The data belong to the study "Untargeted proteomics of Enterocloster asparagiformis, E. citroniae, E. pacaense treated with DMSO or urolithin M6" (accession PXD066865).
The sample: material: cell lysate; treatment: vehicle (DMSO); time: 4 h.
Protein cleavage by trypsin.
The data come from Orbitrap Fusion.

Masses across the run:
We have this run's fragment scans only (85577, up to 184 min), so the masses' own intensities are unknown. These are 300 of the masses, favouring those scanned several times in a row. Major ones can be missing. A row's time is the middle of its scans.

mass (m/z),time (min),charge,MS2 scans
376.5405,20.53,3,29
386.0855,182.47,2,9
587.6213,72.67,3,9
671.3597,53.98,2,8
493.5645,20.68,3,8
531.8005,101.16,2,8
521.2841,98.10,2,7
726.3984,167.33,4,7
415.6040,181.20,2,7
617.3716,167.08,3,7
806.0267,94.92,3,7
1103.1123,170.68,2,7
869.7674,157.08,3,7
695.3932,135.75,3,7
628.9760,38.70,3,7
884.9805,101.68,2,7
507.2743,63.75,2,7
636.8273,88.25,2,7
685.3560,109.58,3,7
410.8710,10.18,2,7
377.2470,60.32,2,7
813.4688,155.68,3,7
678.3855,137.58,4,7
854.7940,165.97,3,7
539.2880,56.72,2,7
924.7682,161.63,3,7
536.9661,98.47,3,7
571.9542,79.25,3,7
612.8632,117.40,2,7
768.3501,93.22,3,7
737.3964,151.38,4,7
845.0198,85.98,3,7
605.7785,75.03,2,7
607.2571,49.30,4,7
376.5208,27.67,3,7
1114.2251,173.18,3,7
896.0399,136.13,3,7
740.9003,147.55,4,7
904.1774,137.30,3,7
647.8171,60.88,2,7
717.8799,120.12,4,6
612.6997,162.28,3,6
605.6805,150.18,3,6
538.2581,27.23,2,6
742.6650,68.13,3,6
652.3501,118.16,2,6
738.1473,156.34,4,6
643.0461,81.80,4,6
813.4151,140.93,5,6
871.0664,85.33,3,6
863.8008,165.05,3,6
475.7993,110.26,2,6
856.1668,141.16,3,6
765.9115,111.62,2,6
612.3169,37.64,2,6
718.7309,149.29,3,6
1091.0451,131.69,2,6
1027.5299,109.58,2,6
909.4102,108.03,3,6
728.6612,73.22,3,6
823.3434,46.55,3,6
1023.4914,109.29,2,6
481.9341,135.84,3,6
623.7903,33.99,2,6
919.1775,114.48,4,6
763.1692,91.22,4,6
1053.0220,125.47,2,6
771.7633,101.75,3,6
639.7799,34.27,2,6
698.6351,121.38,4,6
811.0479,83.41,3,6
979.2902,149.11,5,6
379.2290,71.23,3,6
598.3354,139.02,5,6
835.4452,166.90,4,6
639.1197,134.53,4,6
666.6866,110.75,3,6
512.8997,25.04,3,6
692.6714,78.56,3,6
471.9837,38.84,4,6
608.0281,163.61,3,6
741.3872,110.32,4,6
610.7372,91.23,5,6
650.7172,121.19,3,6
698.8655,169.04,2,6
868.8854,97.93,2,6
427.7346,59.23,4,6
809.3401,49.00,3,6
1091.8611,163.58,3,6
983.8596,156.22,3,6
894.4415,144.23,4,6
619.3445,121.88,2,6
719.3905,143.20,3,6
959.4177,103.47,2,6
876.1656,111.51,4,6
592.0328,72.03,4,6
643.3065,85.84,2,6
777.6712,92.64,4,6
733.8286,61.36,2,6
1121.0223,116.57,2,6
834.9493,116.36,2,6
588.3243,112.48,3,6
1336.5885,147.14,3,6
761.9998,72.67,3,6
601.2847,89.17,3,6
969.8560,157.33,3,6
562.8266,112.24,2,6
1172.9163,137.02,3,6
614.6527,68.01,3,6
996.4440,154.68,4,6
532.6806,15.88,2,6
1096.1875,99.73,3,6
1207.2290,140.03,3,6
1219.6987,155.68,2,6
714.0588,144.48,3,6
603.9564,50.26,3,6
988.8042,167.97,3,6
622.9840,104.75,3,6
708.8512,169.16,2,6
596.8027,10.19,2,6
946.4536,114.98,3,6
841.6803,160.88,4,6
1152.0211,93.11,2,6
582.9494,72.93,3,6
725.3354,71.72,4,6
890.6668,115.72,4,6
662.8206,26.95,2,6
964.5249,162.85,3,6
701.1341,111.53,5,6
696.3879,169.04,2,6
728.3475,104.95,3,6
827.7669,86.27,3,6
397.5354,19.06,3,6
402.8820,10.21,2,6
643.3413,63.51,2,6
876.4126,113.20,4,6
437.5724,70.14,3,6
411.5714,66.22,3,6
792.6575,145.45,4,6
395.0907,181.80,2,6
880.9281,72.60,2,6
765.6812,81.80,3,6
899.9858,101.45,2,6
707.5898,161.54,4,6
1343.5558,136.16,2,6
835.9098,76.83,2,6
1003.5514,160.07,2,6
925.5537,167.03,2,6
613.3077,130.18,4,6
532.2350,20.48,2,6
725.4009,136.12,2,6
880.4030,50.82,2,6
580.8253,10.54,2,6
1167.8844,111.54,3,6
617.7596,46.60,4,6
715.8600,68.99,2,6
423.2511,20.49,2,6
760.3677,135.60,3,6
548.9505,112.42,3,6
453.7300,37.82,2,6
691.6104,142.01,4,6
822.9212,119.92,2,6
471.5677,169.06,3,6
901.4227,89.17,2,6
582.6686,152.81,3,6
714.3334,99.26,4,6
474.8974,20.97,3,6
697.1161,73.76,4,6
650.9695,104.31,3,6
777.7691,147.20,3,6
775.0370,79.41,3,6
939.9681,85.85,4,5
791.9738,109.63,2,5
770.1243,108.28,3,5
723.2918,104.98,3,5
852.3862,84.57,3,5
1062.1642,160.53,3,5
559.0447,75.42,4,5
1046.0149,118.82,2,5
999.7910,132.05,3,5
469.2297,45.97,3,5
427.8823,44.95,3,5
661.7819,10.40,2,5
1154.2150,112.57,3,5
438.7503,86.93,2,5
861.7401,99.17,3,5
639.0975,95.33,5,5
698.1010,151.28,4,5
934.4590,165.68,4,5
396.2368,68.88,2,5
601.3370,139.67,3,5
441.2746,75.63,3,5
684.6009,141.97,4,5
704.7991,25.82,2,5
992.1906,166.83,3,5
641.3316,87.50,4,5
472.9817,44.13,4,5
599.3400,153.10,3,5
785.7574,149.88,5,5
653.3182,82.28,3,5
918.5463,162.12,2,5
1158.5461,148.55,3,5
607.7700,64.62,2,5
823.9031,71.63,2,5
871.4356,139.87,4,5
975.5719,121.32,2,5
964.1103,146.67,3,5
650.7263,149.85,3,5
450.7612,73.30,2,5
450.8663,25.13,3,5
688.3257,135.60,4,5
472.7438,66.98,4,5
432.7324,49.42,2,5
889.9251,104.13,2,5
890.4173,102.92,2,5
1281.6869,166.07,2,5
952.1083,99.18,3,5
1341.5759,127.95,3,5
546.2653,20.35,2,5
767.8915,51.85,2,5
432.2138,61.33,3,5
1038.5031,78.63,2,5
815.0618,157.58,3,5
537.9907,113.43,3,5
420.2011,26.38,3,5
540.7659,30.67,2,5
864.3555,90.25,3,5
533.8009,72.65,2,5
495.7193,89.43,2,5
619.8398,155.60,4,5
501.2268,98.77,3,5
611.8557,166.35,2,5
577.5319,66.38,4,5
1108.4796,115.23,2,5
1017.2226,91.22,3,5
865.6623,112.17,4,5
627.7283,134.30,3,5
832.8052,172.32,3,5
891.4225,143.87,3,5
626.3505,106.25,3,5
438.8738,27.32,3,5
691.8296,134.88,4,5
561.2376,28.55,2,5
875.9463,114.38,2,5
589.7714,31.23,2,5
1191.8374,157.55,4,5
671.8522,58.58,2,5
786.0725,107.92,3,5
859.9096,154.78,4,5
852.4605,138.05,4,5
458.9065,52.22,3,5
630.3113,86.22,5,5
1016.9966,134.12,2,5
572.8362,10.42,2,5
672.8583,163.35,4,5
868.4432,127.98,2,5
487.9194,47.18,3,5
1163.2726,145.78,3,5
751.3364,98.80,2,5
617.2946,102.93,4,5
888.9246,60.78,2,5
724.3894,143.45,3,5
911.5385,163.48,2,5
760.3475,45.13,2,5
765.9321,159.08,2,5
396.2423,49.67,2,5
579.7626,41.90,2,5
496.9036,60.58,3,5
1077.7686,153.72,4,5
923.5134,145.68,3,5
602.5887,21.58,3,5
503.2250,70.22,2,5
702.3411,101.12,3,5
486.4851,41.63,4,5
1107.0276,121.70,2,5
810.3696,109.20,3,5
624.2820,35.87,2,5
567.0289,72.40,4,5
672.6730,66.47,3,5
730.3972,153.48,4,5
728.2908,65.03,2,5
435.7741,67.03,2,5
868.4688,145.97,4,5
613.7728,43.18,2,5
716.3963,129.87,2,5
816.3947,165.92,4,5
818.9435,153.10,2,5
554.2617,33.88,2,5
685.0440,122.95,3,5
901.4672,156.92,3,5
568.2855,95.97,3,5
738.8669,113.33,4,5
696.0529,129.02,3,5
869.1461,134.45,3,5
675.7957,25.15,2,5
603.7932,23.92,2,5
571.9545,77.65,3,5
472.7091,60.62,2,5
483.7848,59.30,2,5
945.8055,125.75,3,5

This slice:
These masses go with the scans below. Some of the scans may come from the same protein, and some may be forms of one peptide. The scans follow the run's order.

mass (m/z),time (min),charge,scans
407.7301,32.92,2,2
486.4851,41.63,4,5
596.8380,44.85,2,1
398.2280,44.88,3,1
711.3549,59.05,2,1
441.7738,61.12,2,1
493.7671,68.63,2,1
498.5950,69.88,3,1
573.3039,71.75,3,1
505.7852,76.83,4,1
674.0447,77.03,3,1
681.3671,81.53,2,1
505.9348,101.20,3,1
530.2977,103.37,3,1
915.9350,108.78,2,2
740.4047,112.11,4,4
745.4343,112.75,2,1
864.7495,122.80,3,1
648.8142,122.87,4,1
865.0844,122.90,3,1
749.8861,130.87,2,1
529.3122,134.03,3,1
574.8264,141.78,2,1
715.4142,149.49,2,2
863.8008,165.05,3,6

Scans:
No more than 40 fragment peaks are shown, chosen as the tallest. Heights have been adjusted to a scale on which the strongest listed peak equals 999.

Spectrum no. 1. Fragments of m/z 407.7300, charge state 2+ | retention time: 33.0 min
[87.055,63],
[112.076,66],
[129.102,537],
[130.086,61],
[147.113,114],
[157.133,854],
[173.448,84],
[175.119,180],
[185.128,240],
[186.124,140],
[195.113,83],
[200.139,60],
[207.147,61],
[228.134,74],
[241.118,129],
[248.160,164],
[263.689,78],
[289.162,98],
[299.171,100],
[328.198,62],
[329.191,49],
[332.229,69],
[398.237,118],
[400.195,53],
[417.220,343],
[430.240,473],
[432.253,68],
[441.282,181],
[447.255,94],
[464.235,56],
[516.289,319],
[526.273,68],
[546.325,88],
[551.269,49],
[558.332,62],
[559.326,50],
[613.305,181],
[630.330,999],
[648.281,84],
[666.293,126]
Peptide: ALNVQNR
Assignment confidence: very strong, 99%
Source protein: Metallo-beta-lactamase domain protein (CLOSTASPAR_05243, C0D7J6, [Clostridium] asparagiforme)
Marked peaks: 630.330 -> y5, 157.133 -> a2, 417.220 -> y3, 516.289 -> y4, 185.128 -> b2, 613.305 -> y5-NH3, 175.119 -> y1, 398.237 -> b4, 299.171 -> b3, 289.162 -> y2, 228.134 -> int(LN), 87.055 -> imm(N), 200.139 -> int(LN-CO), 400.195 -> y3-NH3

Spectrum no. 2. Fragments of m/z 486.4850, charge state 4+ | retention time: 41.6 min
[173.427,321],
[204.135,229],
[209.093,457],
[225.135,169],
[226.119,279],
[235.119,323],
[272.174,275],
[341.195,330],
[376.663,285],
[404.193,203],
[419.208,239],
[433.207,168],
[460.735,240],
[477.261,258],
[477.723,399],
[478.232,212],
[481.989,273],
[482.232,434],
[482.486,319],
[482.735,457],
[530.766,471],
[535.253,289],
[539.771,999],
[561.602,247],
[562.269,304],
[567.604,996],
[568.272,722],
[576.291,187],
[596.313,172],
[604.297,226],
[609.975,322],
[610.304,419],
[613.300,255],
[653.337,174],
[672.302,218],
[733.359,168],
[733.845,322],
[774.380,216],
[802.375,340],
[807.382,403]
Peptide: none found

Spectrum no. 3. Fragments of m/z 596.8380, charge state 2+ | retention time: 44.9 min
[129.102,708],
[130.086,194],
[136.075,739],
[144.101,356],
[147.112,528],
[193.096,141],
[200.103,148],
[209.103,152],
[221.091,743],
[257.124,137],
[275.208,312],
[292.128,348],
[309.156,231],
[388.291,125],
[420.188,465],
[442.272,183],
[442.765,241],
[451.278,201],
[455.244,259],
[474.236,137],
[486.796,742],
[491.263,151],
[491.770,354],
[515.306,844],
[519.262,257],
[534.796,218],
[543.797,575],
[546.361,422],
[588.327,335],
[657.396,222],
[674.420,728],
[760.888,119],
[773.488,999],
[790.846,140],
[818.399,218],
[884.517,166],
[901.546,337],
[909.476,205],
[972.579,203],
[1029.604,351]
Peptide: YGAQVQSALKK
Assignment confidence: very strong, 99%
Source protein: Metallo-beta-lactamase domain protein (CLOSTASPAR_05243, C0D7J6, [Clostridium] asparagiforme)
Marked peaks: 773.488 -> y7, 515.306 -> y10^2, 221.091 -> b2, 486.796 -> y9^2, 136.075 -> imm(Y), 674.420 -> y6, 129.102 -> y1-H2O, 147.112 -> y1, 420.188 -> b4, 546.361 -> y5, 1029.604 -> y10, 292.128 -> b3, 901.546 -> y8, 588.327 -> parent-NH3^2, 275.208 -> y2, 519.262 -> b5, 442.765 -> y8-NH3^2, 657.396 -> y6-NH3, 972.579 -> y9, 451.278 -> y8^2, 130.086 -> y1-NH3, 442.272 -> y8-H2O^2, 884.517 -> y8-NH3, 491.263 -> a5, 200.103 -> int(AQ), 193.096 -> a2, 257.124 -> int(GAQ), 388.291 -> y3

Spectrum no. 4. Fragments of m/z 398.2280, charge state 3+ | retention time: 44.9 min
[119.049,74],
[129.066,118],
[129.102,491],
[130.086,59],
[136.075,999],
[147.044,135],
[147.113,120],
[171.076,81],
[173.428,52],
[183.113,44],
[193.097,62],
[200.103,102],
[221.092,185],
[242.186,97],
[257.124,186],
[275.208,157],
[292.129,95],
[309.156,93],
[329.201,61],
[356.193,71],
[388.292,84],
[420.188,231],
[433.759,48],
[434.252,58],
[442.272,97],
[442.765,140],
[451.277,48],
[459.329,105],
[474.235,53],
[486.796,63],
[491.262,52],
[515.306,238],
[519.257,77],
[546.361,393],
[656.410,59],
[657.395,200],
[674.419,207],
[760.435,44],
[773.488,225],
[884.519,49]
Same neutral mass as scan 3, at another charge and at about the same time. Shared peaks include that scan's y2, y3, y5, y6, y7, y8^2, y9^2 and y10^2.
Peptide: YGAQVQSALKK
Assignment confidence: very strong, 99%
Source protein: Metallo-beta-lactamase domain protein (CLOSTASPAR_05243, C0D7J6, [Clostridium] asparagiforme)
Marked peaks: 136.075 -> imm(Y), 129.102 -> y1-H2O, 546.361 -> y5, 515.306 -> y10^2, 420.188 -> b4, 773.488 -> y7, 674.419 -> y6, 657.395 -> y6-NH3, 257.124 -> int(GAQ), 221.092 -> b2, 275.208 -> y2, 442.765 -> y8-NH3^2, 147.113 -> y1, 129.066 -> int(GA), 459.329 -> y4, 200.103 -> int(AQ), 242.186 -> int(LK), 442.272 -> y8-H2O^2, 292.129 -> b3, 388.292 -> y3, 519.257 -> b5, 356.193 -> int(QVQ), 486.796 -> y9^2, 193.097 -> a2, 329.201 -> y6-NH3^2, 130.086 -> y1-NH3, 656.410 -> y6-H2O, 491.262 -> a5, 884.519 -> y8-NH3, 451.277 -> y8^2

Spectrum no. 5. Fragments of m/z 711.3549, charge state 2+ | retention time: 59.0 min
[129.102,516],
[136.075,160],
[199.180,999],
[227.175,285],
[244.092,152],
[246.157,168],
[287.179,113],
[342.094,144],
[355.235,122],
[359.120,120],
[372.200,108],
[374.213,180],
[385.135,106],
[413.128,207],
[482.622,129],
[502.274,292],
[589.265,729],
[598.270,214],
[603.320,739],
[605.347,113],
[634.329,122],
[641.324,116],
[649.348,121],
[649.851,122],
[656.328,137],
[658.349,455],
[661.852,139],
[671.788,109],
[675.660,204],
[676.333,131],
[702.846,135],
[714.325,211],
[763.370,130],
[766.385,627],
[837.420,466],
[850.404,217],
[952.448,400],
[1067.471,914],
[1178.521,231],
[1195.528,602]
Peptide: LIQDDAYTQQAR
Assignment confidence: very strong, 99%
Source protein: Large polyvalent protein-associated domain-containing protein (WMQ36_06490, A0ABV1D2J2, Enterocloster hominis)
Marked peaks: 199.180 -> a2, 1067.471 -> y9, 603.320 -> y5, 589.265 -> y10-H2O^2, 766.385 -> y6, 1195.528 -> y10, 837.420 -> y7, 952.448 -> y8, 502.274 -> y4, 227.175 -> b2, 1178.521 -> y10-NH3, 598.270 -> y10^2, 374.213 -> y3, 246.157 -> y2, 136.075 -> imm(Y), 244.092 -> int(QD), 656.328 -> b6, 702.846 -> parent-NH3^2, 355.235 -> b3, 359.120 -> int(QDD)

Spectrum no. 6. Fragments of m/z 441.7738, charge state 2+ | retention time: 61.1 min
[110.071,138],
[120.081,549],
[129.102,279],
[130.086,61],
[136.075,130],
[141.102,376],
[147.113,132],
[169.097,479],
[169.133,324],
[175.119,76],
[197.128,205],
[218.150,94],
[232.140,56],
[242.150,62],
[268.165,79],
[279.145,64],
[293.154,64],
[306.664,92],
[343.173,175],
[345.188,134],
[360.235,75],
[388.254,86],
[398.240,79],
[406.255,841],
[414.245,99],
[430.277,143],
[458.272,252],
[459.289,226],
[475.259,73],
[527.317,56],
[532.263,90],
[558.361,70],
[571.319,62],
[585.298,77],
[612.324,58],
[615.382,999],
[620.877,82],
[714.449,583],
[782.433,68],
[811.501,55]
Peptide: APVGVAGLAK
Assignment confidence: very strong, 99%
Source protein: Glycerate kinase (CLOSTASPAR_04276, C0D4T0, [Clostridium] asparagiforme)
Marked peaks: 615.382 -> y7, 406.255 -> y9^2, 714.449 -> y8, 169.097 -> b2, 141.102 -> a2, 169.133 -> int(PV-CO), 129.102 -> y1-H2O, 459.289 -> y5, 197.128 -> int(PV), 147.113 -> y1, 218.150 -> y2, 388.254 -> y4, 268.165 -> b3, 558.361 -> y6, 242.150 -> int(AGL), 130.086 -> y1-NH3, 811.501 -> y9

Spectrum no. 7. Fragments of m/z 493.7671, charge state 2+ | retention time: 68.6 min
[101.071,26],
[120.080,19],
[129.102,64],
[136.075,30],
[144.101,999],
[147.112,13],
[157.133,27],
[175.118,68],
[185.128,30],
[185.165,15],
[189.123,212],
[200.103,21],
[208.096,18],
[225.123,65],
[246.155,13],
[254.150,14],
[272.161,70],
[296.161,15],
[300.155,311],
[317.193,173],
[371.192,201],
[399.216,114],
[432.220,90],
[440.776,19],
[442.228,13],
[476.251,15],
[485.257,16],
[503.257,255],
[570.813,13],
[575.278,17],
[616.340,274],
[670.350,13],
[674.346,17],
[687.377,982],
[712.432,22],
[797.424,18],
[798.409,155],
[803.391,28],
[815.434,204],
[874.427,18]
Peptide: unidentified

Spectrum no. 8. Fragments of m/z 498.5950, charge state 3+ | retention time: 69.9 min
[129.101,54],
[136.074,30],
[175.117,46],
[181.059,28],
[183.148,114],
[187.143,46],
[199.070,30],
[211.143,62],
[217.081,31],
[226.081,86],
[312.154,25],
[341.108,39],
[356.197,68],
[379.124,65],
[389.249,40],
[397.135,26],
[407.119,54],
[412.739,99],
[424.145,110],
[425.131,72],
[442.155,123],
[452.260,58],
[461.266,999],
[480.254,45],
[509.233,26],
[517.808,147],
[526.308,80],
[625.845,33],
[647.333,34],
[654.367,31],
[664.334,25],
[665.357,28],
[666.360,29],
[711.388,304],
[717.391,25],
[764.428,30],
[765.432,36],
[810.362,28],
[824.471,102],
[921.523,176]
Peptide: ENDTLPLGQHTLR
Assignment confidence: very strong, 99%
Source protein: Metallo-beta-lactamase domain protein (CLOSTASPAR_05243, C0D7J6, [Clostridium] asparagiforme)
Marked peaks: 461.266 -> y8^2, 711.388 -> y6, 921.523 -> y8, 517.808 -> y9^2, 442.155 -> b4-H2O, 183.148 -> int(LP-CO), 824.471 -> y7, 412.739 -> y7^2, 226.081 -> b2-H2O, 526.308 -> y4, 356.197 -> y6^2, 211.143 -> int(LP), 452.260 -> y8-H2O^2, 175.117 -> y1, 480.254 -> int(QHTL), 389.249 -> y3, 341.108 -> b3-H2O, 625.845 -> y11^2, 217.081 -> int(DT), 654.367 -> y5, 199.070 -> int(DT-H2O)

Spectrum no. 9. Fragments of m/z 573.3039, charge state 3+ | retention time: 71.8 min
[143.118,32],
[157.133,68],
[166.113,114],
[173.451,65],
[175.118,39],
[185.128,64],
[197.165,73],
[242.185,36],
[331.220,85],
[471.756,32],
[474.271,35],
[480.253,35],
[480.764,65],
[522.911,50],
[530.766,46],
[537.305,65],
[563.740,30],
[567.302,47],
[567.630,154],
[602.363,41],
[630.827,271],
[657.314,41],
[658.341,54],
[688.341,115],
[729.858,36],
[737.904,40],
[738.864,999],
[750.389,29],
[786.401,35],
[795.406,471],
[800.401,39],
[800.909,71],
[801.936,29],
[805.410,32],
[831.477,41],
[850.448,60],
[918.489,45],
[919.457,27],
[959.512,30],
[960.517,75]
Peptide: KITDSITWVGGNDRR
Assignment confidence: very strong, 99%
Source protein: Metallo-beta-lactamase domain protein (CLOSTASPAR_05243, C0D7J6, [Clostridium] asparagiforme)
Marked peaks: 738.864 -> y13^2, 795.406 -> y14^2, 630.827 -> y11^2, 567.630 -> parent-NH3^3, 688.341 -> y12^2, 166.113 -> y2^2, 331.220 -> y2, 567.302 -> parent-H2O^3, 530.766 -> y9^2, 657.314 -> y6-NH3, 175.118 -> y1, 242.185 -> b2, 729.858 -> y13-H2O^2, 786.401 -> y14-H2O^2

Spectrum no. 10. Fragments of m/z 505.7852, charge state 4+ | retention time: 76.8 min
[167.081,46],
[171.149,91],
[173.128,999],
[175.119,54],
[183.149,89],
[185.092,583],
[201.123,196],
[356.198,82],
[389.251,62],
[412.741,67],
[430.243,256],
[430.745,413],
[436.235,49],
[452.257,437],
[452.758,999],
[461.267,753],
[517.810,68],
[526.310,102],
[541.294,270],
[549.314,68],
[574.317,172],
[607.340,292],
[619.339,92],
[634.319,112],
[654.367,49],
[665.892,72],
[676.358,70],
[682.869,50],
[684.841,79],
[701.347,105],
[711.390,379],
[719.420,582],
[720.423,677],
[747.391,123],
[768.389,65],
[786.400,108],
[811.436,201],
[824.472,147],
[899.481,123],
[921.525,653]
Against scan 8, the neutral mass is about 526.35 Da heavier. Shared peaks include that scan's y5, y6, y6^2, y7, y7^2, y8, y8^2 and y9^2.
Peptide: SIVVKENDTLPLGQHTLR
Assignment confidence: very strong, 99%
Source protein: Metallo-beta-lactamase domain protein (CLOSTASPAR_05243, C0D7J6, [Clostridium] asparagiforme)
Marked peaks: 173.128 -> a2, 452.758 -> y8-NH3^2, 461.267 -> y8^2, 921.525 -> y8, 452.257 -> y8-H2O^2, 711.390 -> y6, 607.340 -> y16^3, 541.294 -> y14^3, 811.436 -> y14^2, 201.123 -> b2, 574.317 -> y15^3, 824.472 -> y7, 747.391 -> y13^2, 526.310 -> y4, 356.198 -> y6^2, 517.810 -> y9^2, 412.741 -> y7^2, 389.251 -> y3, 175.119 -> y1, 682.869 -> y12^2, 654.367 -> y5

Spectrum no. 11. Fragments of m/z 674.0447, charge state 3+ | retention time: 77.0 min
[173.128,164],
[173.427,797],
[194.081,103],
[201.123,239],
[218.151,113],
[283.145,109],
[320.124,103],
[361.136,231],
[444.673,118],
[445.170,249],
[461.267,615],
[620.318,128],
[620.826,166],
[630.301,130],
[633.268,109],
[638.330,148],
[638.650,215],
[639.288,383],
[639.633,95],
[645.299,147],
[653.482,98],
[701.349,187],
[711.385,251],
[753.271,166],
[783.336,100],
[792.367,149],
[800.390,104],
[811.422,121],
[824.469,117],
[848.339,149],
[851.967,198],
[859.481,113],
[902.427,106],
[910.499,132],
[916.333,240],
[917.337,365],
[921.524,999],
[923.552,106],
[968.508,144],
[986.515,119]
Same neutral mass as scan 10, in a different charge state and at about the same time. Recurring here: scan 10's b2, y6, y7, y8, y8^2 and y14^2.
Peptide: SIVVKENDTLPLGQHTLR
Assignment confidence: strong, 90%
Source protein: Metallo-beta-lactamase domain protein (CLOSTASPAR_05243, C0D7J6, [Clostridium] asparagiforme)
Marked peaks: 921.524 -> y8, 461.267 -> y8^2, 711.385 -> y6, 201.123 -> b2, 851.967 -> y15-H2O^2, 173.128 -> a2, 968.508 -> b9-H2O, 910.499 -> y16^2, 811.422 -> y14^2, 986.515 -> b9, 824.469 -> y7

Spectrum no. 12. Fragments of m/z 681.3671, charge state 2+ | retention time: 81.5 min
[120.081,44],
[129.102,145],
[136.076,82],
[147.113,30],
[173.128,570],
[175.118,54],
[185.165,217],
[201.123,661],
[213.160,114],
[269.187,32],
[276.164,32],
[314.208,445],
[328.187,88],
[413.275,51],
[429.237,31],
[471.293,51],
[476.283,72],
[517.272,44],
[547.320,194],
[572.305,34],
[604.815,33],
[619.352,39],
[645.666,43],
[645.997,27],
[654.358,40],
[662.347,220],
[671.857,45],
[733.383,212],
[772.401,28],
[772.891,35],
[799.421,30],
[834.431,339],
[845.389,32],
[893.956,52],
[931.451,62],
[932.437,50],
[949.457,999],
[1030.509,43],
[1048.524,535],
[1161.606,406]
Peptide: TVLVDTADASITR
Assignment confidence: very strong, 99%
Source protein: Metallo-beta-lactamase domain protein (CLOSTASPAR_05243, C0D7J6, [Clostridium] asparagiforme)
Marked peaks: 949.457 -> y9, 201.123 -> b2, 173.128 -> a2, 1048.524 -> y10, 314.208 -> b3, 1161.606 -> y11, 834.431 -> y8, 662.347 -> y6, 185.165 -> int(VL-CO), 733.383 -> y7, 547.320 -> y5, 213.160 -> int(VL), 328.187 -> int(LVD), 476.283 -> y4, 931.451 -> y9-H2O, 175.118 -> y1, 413.275 -> b4, 932.437 -> y9-NH3, 1030.509 -> y10-H2O, 572.305 -> y11-H2O^2, 276.164 -> y2, 429.237 -> int(LVDT)

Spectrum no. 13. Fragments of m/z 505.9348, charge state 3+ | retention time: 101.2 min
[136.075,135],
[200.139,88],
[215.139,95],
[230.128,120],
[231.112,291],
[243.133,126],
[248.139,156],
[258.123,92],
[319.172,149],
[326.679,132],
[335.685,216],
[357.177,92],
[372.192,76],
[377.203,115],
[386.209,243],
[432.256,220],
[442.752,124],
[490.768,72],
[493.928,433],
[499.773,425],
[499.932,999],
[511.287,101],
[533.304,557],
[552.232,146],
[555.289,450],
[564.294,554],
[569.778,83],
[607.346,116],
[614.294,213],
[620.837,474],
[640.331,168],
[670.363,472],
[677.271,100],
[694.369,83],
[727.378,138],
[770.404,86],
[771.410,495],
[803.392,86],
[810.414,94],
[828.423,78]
Peptide: QFLENITHTLSGR
Assignment confidence: very strong, 99%
Source protein: Metallo-beta-lactamase domain protein (CLOSTASPAR_05243, C0D7J6, [Clostridium] asparagiforme)
Marked peaks: 499.932 -> parent-H2O^3, 533.304 -> y5, 564.294 -> y10^2, 771.410 -> y7, 620.837 -> y11^2, 670.363 -> y6, 555.289 -> y10-H2O^2, 499.773 -> y9^2, 386.209 -> y7^2, 432.256 -> y4, 335.685 -> y6^2, 614.294 -> b5-H2O, 248.139 -> a2, 319.172 -> y3, 727.378 -> b6-H2O, 326.679 -> y6-H2O^2, 243.133 -> int(LE), 442.752 -> y8^2, 377.203 -> y7-H2O^2, 215.139 -> int(IT), 357.177 -> int(LEN), 258.123 -> b2-H2O, 694.369 -> y12^2, 828.423 -> b7-H2O, 372.192 -> b3-NH3, 490.768 -> y9-H2O^2

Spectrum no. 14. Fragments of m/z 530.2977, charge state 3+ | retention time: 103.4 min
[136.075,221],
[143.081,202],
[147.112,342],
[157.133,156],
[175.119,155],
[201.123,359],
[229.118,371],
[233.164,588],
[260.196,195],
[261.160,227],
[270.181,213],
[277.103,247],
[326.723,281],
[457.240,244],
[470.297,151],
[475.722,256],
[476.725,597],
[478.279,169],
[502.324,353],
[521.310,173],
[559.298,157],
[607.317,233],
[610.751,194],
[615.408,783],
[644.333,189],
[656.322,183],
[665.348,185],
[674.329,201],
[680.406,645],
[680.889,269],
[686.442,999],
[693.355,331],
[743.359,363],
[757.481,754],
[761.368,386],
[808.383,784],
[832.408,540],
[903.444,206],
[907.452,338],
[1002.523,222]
Peptide: STLKEDSAAALELLK
Assignment confidence: very strong, 98%
Source protein: Metallo-beta-lactamase domain protein (CLOSTASPAR_05243, C0D7J6, [Clostridium] asparagiforme)
Marked peaks: 686.442 -> y6, 615.408 -> y5, 757.481 -> y7, 832.408 -> b8, 761.368 -> b7, 743.359 -> b7-H2O, 502.324 -> y4, 147.112 -> y1, 903.444 -> b9, 143.081 -> int(AA), 674.329 -> b6, 260.196 -> y2, 665.348 -> b13^2, 656.322 -> b6-H2O, 559.298 -> b5

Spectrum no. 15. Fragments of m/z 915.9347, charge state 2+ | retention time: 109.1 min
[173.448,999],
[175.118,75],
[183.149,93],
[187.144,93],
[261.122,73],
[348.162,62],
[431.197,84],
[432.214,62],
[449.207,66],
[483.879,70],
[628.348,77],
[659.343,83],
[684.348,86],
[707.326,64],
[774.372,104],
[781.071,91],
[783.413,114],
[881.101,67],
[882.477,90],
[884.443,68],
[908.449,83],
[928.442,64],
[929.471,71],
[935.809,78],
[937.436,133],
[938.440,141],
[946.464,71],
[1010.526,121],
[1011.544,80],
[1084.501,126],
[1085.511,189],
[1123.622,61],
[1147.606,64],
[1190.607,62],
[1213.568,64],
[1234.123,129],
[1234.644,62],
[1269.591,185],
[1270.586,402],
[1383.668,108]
Peptide: TLSM(ox)IGQFYDLNAGER
Assignment confidence: very strong, 98%
Source protein: Metallo-beta-lactamase domain protein (CLOSTASPAR_05243, C0D7J6, [Clostridium] asparagiforme)
Marked peaks: 1269.591 -> y11, 938.440 -> y8+i, 937.436 -> y8, 1084.501 -> y9, 774.372 -> y7, 187.144 -> a2, 431.197 -> b4-H2O, 659.343 -> y6, 175.118 -> y1, 449.207 -> b4, 432.214 -> y4

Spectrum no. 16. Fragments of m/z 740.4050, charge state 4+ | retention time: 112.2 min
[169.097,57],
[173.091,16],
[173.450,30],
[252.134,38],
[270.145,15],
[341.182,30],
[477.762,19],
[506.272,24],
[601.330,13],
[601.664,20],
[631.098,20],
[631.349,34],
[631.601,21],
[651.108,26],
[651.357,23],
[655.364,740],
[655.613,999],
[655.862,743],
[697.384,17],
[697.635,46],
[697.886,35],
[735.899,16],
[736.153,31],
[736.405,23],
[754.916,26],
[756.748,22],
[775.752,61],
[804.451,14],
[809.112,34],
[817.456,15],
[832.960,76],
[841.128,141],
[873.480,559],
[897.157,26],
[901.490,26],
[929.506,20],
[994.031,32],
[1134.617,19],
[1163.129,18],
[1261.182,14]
Peptide: no confident match

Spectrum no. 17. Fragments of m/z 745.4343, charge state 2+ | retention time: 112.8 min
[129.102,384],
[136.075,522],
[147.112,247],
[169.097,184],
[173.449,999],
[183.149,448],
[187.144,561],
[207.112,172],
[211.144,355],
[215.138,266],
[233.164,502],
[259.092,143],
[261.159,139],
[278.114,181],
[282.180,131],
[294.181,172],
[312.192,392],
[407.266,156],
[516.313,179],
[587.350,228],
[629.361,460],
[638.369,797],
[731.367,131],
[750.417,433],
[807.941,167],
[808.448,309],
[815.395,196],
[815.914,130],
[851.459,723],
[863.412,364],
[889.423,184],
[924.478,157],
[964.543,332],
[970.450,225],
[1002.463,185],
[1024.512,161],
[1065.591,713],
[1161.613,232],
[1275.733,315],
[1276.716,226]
Peptide: TLPLTLTYAGQALK
Assignment confidence: very strong, 99%
Source protein: LysR substrate binding domain protein (CLOSTASPAR_06521, C0DB66, [Clostridium] asparagiforme)
Marked peaks: 638.369 -> y12^2, 851.459 -> y8, 1065.591 -> y10, 187.144 -> a2, 136.075 -> imm(Y), 629.361 -> y12-H2O^2, 183.149 -> int(LP-CO), 750.417 -> y7, 312.192 -> b3, 129.102 -> y1-H2O, 211.144 -> int(LP), 964.543 -> y9, 1275.733 -> y12, 215.138 -> b2, 147.112 -> y1, 587.350 -> y6, 516.313 -> y5, 294.181 -> b3-H2O, 407.266 -> b4-H2O

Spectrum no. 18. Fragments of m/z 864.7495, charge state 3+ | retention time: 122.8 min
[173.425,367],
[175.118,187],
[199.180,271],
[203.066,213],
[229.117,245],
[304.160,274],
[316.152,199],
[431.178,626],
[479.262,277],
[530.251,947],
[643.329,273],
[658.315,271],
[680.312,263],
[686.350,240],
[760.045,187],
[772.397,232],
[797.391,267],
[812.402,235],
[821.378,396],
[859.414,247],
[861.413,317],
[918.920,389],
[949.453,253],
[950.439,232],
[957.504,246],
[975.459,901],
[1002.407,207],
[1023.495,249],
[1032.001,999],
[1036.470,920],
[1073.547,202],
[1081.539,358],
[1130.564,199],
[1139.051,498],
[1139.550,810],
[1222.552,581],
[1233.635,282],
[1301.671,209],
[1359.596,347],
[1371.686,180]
Peptide: SDIDVLLDKYAHWSQYQPEER
Assignment confidence: very strong, 99%
Source protein: Metallo-beta-lactamase domain protein (CLOSTASPAR_05243, C0D7J6, [Clostridium] asparagiforme)
Marked peaks: 1032.001 -> b17^2, 530.251 -> b5, 1036.470 -> y8, 975.459 -> y15^2, 1139.550 -> y18^2+i, 431.178 -> b4, 1222.552 -> y9, 1139.051 -> y18^2, 821.378 -> y6, 918.920 -> y14^2, 1081.539 -> y17^2, 1359.596 -> y10, 861.413 -> y13^2, 1233.635 -> b11, 304.160 -> y2, 643.329 -> b6, 658.315 -> y5, 680.312 -> y10^2, 1023.495 -> b17-NH3^2, 229.117 -> int(DI), 203.066 -> b2, 316.152 -> b3, 175.118 -> y1

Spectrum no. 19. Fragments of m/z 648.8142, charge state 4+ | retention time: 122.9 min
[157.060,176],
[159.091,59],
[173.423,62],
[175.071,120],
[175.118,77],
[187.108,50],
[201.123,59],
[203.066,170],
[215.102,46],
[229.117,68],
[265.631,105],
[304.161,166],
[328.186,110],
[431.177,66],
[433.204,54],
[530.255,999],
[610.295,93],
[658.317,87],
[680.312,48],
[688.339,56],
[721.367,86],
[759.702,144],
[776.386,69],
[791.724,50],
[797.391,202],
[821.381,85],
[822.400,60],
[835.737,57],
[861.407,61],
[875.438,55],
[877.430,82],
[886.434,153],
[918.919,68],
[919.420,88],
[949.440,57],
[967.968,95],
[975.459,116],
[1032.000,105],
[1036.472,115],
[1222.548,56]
The same neutral mass as scan 18, at another charge and at about the same time. Recurring here: that scan's y5, y6, y8, y9, y10^2, y13^2, y14^2 and y15^2.
Peptide: SDIDVLLDKYAHWSQYQPEER
Assignment confidence: very strong, 99%
Source protein: Metallo-beta-lactamase domain protein (CLOSTASPAR_05243, C0D7J6, [Clostridium] asparagiforme)
Marked peaks: 530.255 -> b5, 797.391 -> y19^3, 203.066 -> b2, 304.161 -> y2, 886.434 -> b15^2, 759.702 -> y18^3, 175.071 -> a2, 975.459 -> y15^2, 1036.472 -> y8, 328.186 -> int(IDV), 1032.000 -> b17^2, 265.631 -> y4^2, 967.968 -> b16^2, 919.420 -> y14^2+i, 658.317 -> y5, 721.367 -> y17^3, 821.381 -> y6, 877.430 -> b15-H2O^2, 175.118 -> y1, 918.919 -> y14^2, 229.117 -> int(DI), 431.177 -> b4, 861.407 -> y13^2, 822.400 -> b14^2, 159.091 -> imm(W), 201.123 -> int(DI-CO), 835.737 -> y20^3, 949.440 -> y7, 688.339 -> b17^3, 1222.548 -> y9, 433.204 -> y3, 187.108 -> int(DV-CO), 680.312 -> y10^2, 215.102 -> int(DV)

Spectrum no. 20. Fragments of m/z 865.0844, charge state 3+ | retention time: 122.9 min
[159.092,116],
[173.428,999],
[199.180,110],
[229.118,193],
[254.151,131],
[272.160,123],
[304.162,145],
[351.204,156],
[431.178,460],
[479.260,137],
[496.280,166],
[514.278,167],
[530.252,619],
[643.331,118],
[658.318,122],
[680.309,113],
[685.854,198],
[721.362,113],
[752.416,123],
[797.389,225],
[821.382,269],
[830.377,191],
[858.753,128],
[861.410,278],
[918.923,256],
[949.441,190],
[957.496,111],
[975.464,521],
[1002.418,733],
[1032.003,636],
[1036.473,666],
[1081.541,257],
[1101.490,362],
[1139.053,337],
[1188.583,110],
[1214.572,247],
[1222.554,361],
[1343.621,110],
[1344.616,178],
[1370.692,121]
Peptide: SDIDVLLDKYAHWSQYQPEER with an M+1 precursor
Assignment confidence: very strong, 99%
Source protein: Metallo-beta-lactamase domain protein (CLOSTASPAR_05243, C0D7J6, [Clostridium] asparagiforme)
Marked peaks: 1036.473 -> y8, 1032.003 -> b17^2, 530.252 -> b5, 975.464 -> y15^2, 431.178 -> b4, 1222.554 -> y9, 1139.053 -> y18^2, 861.410 -> y13^2, 821.382 -> y6, 1081.541 -> y17^2, 918.923 -> y14^2, 685.854 -> b12^2, 229.118 -> int(DI), 949.441 -> y7, 304.162 -> y2, 858.753 -> parent-H2O^3, 658.318 -> y5, 1370.692 -> b12, 643.331 -> b6, 159.092 -> imm(W), 680.309 -> y10^2

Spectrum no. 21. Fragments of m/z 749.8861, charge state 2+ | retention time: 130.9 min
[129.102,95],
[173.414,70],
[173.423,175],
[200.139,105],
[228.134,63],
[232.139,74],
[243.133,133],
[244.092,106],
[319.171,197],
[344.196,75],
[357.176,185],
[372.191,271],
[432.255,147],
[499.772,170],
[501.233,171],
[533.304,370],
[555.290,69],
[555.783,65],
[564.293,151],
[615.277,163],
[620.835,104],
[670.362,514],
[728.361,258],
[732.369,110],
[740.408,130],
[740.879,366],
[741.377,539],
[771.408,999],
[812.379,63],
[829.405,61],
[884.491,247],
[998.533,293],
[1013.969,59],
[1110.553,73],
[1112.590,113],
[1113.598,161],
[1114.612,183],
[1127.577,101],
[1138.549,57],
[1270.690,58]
Relative to scan 13, the neutral mass is about 17.02 Da lighter. The peaks in common include scan 13's y3, y4, y5, y6, y7, y9^2, y10^2 and y11^2.
Peptide: (pyro)-QFLENITHTLSGR
Assignment confidence: very strong, 99%
Source protein: Metallo-beta-lactamase domain protein (CLOSTASPAR_05243, C0D7J6, [Clostridium] asparagiforme)
Marked peaks: 771.408 -> y7, 741.377 -> parent-NH3^2, 670.362 -> y6, 533.304 -> y5, 740.879 -> parent-H2O^2, 998.533 -> y9, 372.191 -> b3, 728.361 -> b6, 884.491 -> y8, 319.171 -> y3, 357.176 -> int(LEN), 501.233 -> b4, 499.772 -> y9^2, 615.277 -> b5, 564.293 -> y10^2, 432.255 -> y4, 243.133 -> int(LE), 244.092 -> int(EN), 200.139 -> int(NI-CO), 620.835 -> y11^2, 1127.577 -> y10, 344.196 -> a3, 232.139 -> y2, 1110.553 -> y10-NH3, 555.290 -> y10-H2O^2, 555.783 -> y10-NH3^2, 812.379 -> b7-NH3, 228.134 -> int(NI), 829.405 -> b7

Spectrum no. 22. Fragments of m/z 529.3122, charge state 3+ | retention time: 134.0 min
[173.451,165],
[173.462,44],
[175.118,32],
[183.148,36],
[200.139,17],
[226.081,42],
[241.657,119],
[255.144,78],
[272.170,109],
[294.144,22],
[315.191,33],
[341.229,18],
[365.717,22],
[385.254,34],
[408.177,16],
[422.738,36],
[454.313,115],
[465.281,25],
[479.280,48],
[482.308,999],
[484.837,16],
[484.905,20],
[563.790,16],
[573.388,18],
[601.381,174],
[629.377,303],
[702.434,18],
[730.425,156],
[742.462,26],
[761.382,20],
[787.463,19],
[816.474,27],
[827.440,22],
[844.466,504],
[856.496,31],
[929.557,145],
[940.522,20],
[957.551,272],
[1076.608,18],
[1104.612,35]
Peptide: RLALFENLFPIPR
Assignment confidence: very strong, 99%
Source protein: Metallo-beta-lactamase domain protein (CLOSTASPAR_05243, C0D7J6, [Clostridium] asparagiforme)
Marked peaks: 482.308 -> y4, 844.466 -> b7, 629.377 -> y5, 957.551 -> b8, 601.381 -> b5, 730.425 -> b6, 929.557 -> a8, 241.657 -> y4^2, 454.313 -> b4, 272.170 -> y2, 255.144 -> y2-NH3, 479.280 -> b8^2, 422.738 -> b7^2, 1104.612 -> b9, 385.254 -> y3, 315.191 -> y5^2, 175.118 -> y1, 856.496 -> y7, 816.474 -> a7, 742.462 -> y6, 465.281 -> y4-NH3, 365.717 -> b6^2, 827.440 -> b7-NH3, 940.522 -> b8-NH3, 573.388 -> a5, 702.434 -> a6, 341.229 -> b3

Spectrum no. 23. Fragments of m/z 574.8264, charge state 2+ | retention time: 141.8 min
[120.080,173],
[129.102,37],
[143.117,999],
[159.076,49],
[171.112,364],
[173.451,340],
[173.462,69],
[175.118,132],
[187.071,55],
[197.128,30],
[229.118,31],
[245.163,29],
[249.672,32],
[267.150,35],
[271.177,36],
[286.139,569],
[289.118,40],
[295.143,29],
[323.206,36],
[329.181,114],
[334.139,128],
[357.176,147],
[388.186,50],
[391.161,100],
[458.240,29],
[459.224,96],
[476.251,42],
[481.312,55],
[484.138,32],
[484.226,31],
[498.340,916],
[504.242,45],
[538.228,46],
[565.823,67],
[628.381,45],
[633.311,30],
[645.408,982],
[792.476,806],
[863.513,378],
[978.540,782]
Peptide: GIDAFFPILR
Assignment confidence: very strong, 99%
Source protein: Glycerate kinase (CLOSTASPAR_04276, C0D4T0, [Clostridium] asparagiforme)
Marked peaks: 143.117 -> a2, 645.408 -> y5, 498.340 -> y4, 792.476 -> y6, 978.540 -> y8, 286.139 -> b3, 863.513 -> y7, 171.112 -> b2, 120.080 -> imm(F), 357.176 -> b4, 175.118 -> y1, 334.139 -> int(DAF), 329.181 -> a4, 565.823 -> parent-H2O^2, 187.071 -> int(DA), 481.312 -> y4-NH3, 159.076 -> int(DA-CO), 628.381 -> y5-NH3, 504.242 -> b5, 476.251 -> a5, 323.206 -> y5^2, 271.177 -> y2-NH3, 267.150 -> int(FF-CO), 229.118 -> int(ID), 295.143 -> int(FF)

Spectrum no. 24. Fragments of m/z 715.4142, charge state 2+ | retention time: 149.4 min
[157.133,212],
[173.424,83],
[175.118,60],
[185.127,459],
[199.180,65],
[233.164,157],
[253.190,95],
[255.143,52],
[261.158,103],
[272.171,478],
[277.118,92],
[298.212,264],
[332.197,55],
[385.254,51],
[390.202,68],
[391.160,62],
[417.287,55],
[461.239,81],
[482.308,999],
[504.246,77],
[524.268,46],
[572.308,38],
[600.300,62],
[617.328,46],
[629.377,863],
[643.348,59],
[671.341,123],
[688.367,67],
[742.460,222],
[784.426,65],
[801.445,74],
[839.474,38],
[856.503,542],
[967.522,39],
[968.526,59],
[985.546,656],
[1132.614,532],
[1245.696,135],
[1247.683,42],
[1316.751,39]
Relative to scan 22, the neutral mass is about 156.10 Da lighter. Shared peaks include scan 22's y1, y2, y3, y4, y5, y6 and y7. Shifted by that mass: that scan's b3 to 185.127 (b2 here), b4 to 298.212 (b3 here), b7 to 688.367 (b6 here), b8 to 801.445 (b7 here).
Peptide: LALFENLFPIPR
Assignment confidence: very strong, 99%
Source protein: Metallo-beta-lactamase domain protein (CLOSTASPAR_05243, C0D7J6, [Clostridium] asparagiforme)
Marked peaks: 482.308 -> y4, 629.377 -> y5, 985.546 -> y8, 856.503 -> y7, 1132.614 -> y9, 272.171 -> y2, 185.127 -> b2, 298.212 -> b3, 742.460 -> y6, 157.133 -> a2, 233.164 -> int(LF-CO), 1245.696 -> y10, 671.341 -> b6-NH3, 261.158 -> int(LF), 277.118 -> int(FE), 461.239 -> int(ALFE), 504.246 -> int(LFEN), 801.445 -> b7, 390.202 -> int(LFE), 688.367 -> b6, 784.426 -> b7-NH3, 391.160 -> int(FEN), 175.118 -> y1, 968.526 -> y8-NH3, 332.197 -> int(ALF), 255.143 -> y2-NH3, 385.254 -> y3, 839.474 -> y7-NH3

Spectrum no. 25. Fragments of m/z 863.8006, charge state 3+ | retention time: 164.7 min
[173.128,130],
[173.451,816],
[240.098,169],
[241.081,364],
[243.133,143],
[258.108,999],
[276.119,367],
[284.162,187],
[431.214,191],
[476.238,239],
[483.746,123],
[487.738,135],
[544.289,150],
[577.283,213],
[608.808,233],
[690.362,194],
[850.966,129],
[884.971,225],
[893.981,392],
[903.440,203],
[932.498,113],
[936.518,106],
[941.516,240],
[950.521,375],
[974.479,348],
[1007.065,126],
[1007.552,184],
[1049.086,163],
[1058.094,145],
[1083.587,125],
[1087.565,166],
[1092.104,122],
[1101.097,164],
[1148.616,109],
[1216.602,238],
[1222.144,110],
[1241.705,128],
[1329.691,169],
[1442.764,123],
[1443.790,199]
Peptide: STLKEDSAAALELLKESILTSLEQ
Assignment confidence: very strong, 99%
Source protein: Metallo-beta-lactamase domain protein (CLOSTASPAR_05243, C0D7J6, [Clostridium] asparagiforme)
Marked peaks: 258.108 -> y2-H2O, 893.981 -> b17^2, 950.521 -> b18^2, 276.119 -> y2, 974.479 -> b10, 941.516 -> b18-H2O^2, 476.238 -> y4, 1216.602 -> b12, 608.808 -> b12^2, 884.971 -> b17-H2O^2, 577.283 -> y5, 903.440 -> b9, 690.362 -> y6, 431.214 -> int(TSLE), 284.162 -> b3-H2O, 1007.552 -> y19-NH3^2, 1329.691 -> b13, 1087.565 -> b11, 1101.097 -> b21^2, 1049.086 -> b20-NH3^2, 544.289 -> b11^2, 243.133 -> int(LE), 487.738 -> b10^2, 1007.065 -> b19^2, 1442.764 -> b14, 1092.104 -> b21-H2O^2, 1222.144 -> b23^2, 1148.616 -> b22-H2O^2

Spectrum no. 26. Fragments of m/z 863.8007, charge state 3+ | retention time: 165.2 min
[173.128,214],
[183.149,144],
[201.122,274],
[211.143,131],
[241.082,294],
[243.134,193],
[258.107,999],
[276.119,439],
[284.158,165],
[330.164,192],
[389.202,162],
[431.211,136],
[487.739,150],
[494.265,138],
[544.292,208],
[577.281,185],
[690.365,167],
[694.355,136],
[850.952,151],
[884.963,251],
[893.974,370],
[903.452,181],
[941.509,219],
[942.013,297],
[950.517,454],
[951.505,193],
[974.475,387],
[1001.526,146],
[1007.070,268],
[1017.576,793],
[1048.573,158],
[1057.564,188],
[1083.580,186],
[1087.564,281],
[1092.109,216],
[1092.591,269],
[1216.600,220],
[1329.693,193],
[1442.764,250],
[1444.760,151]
The same precursor as scan 25 and at about the same time. The peaks in common include that scan's b13, b14, b17^2, b18^2, b19^2, y2, y5 and y6.
Peptide: STLKEDSAAALELLKESILTSLEQ
Assignment confidence: very strong, 99%
Source protein: Metallo-beta-lactamase domain protein (CLOSTASPAR_05243, C0D7J6, [Clostridium] asparagiforme)
Marked peaks: 258.107 -> y2-H2O, 950.517 -> b18^2, 276.119 -> y2, 974.475 -> b10, 893.974 -> b17^2, 942.013 -> b18-NH3^2, 1087.564 -> b11, 201.122 -> int(SI), 1092.591 -> b21-NH3^2, 1007.070 -> b19^2, 884.963 -> b17-H2O^2, 1442.764 -> b14, 1216.600 -> b12, 941.509 -> b18-H2O^2, 1092.109 -> b21-H2O^2, 173.128 -> int(SI-CO), 544.292 -> b11^2, 243.134 -> int(LE), 1329.693 -> b13, 330.164 -> int(ESI), 1057.564 -> b20^2, 577.281 -> y5, 903.452 -> b9, 690.365 -> y6, 284.158 -> b3-H2O, 389.202 -> y3, 1048.573 -> b20-H2O^2, 487.739 -> b10^2, 1001.526 -> y9-H2O, 431.211 -> int(TSLE)

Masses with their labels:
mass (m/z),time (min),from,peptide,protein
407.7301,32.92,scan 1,ALNVQNR,Metallo-beta-lactamase domain protein (C0D7J6)
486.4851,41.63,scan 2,not assigned,-
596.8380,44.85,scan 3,YGAQVQSALKK,Metallo-beta-lactamase domain protein (C0D7J6)
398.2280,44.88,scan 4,YGAQVQSALKK,Metallo-beta-lactamase domain protein (C0D7J6)
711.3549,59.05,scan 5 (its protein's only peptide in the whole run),LIQDDAYTQQAR,Large polyvalent protein-associated domain-containing protein (A0ABV1D2J2) (rests on one peptide)
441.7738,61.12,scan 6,APVGVAGLAK,Glycerate kinase (C0D4T0)
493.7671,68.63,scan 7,not assigned,-
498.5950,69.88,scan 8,ENDTLPLGQHTLR,Metallo-beta-lactamase domain protein (C0D7J6)
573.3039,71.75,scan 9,KITDSITWVGGNDRR,Metallo-beta-lactamase domain protein (C0D7J6)
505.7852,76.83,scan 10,SIVVKENDTLPLGQHTLR,Metallo-beta-lactamase domain protein (C0D7J6)
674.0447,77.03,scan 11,SIVVKENDTLPLGQHTLR,Metallo-beta-lactamase domain protein (C0D7J6)
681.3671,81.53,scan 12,TVLVDTADASITR,Metallo-beta-lactamase domain protein (C0D7J6)
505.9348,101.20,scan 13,QFLENITHTLSGR,Metallo-beta-lactamase domain protein (C0D7J6)
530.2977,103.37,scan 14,STLKEDSAAALELLK,Metallo-beta-lactamase domain protein (C0D7J6)
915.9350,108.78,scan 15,TLSM(ox)IGQFYDLNAGER,Metallo-beta-lactamase domain protein (C0D7J6)
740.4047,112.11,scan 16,not assigned,-
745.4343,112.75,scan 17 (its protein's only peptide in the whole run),TLPLTLTYAGQALK,LysR substrate binding domain protein (C0DB66) (rests on one peptide)
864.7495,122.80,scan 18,SDIDVLLDKYAHWSQYQPEER,Metallo-beta-lactamase domain protein (C0D7J6)
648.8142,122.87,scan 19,SDIDVLLDKYAHWSQYQPEER,Metallo-beta-lactamase domain protein (C0D7J6)
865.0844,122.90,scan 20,SDIDVLLDKYAHWSQYQPEER with an M+1 precursor,Metallo-beta-lactamase domain protein (C0D7J6)
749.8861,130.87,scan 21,(pyro)-QFLENITHTLSGR,Metallo-beta-lactamase domain protein (C0D7J6)
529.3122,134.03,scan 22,RLALFENLFPIPR,Metallo-beta-lactamase domain protein (C0D7J6)
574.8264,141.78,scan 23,GIDAFFPILR,Glycerate kinase (C0D4T0)
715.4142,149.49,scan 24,LALFENLFPIPR,Metallo-beta-lactamase domain protein (C0D7J6)
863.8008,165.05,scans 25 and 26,STLKEDSAAALELLKESILTSLEQ,Metallo-beta-lactamase domain protein (C0D7J6)

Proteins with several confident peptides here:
- Scans 1, 3, 4, 8, 9, 10, 11, 12, 13, 14, 15, 18, 19, 20, 21, 22, 24, 25 and 26: 13 peptides of Metallo-beta-lactamase domain protein (CLOSTASPAR_05243, C0D7J6, [Clostridium] asparagiforme). These scans cover residues 38-64, 78-103, 139-172, 237-247, 266-286, 365-371 and 410-433 of its 433 residues.
- Scans 6 and 23: 2 peptides of Glycerate kinase (CLOSTASPAR_04276, C0D4T0, [Clostridium] asparagiforme). These scans cover residues 304-313 and 337-346 of its 382 residues.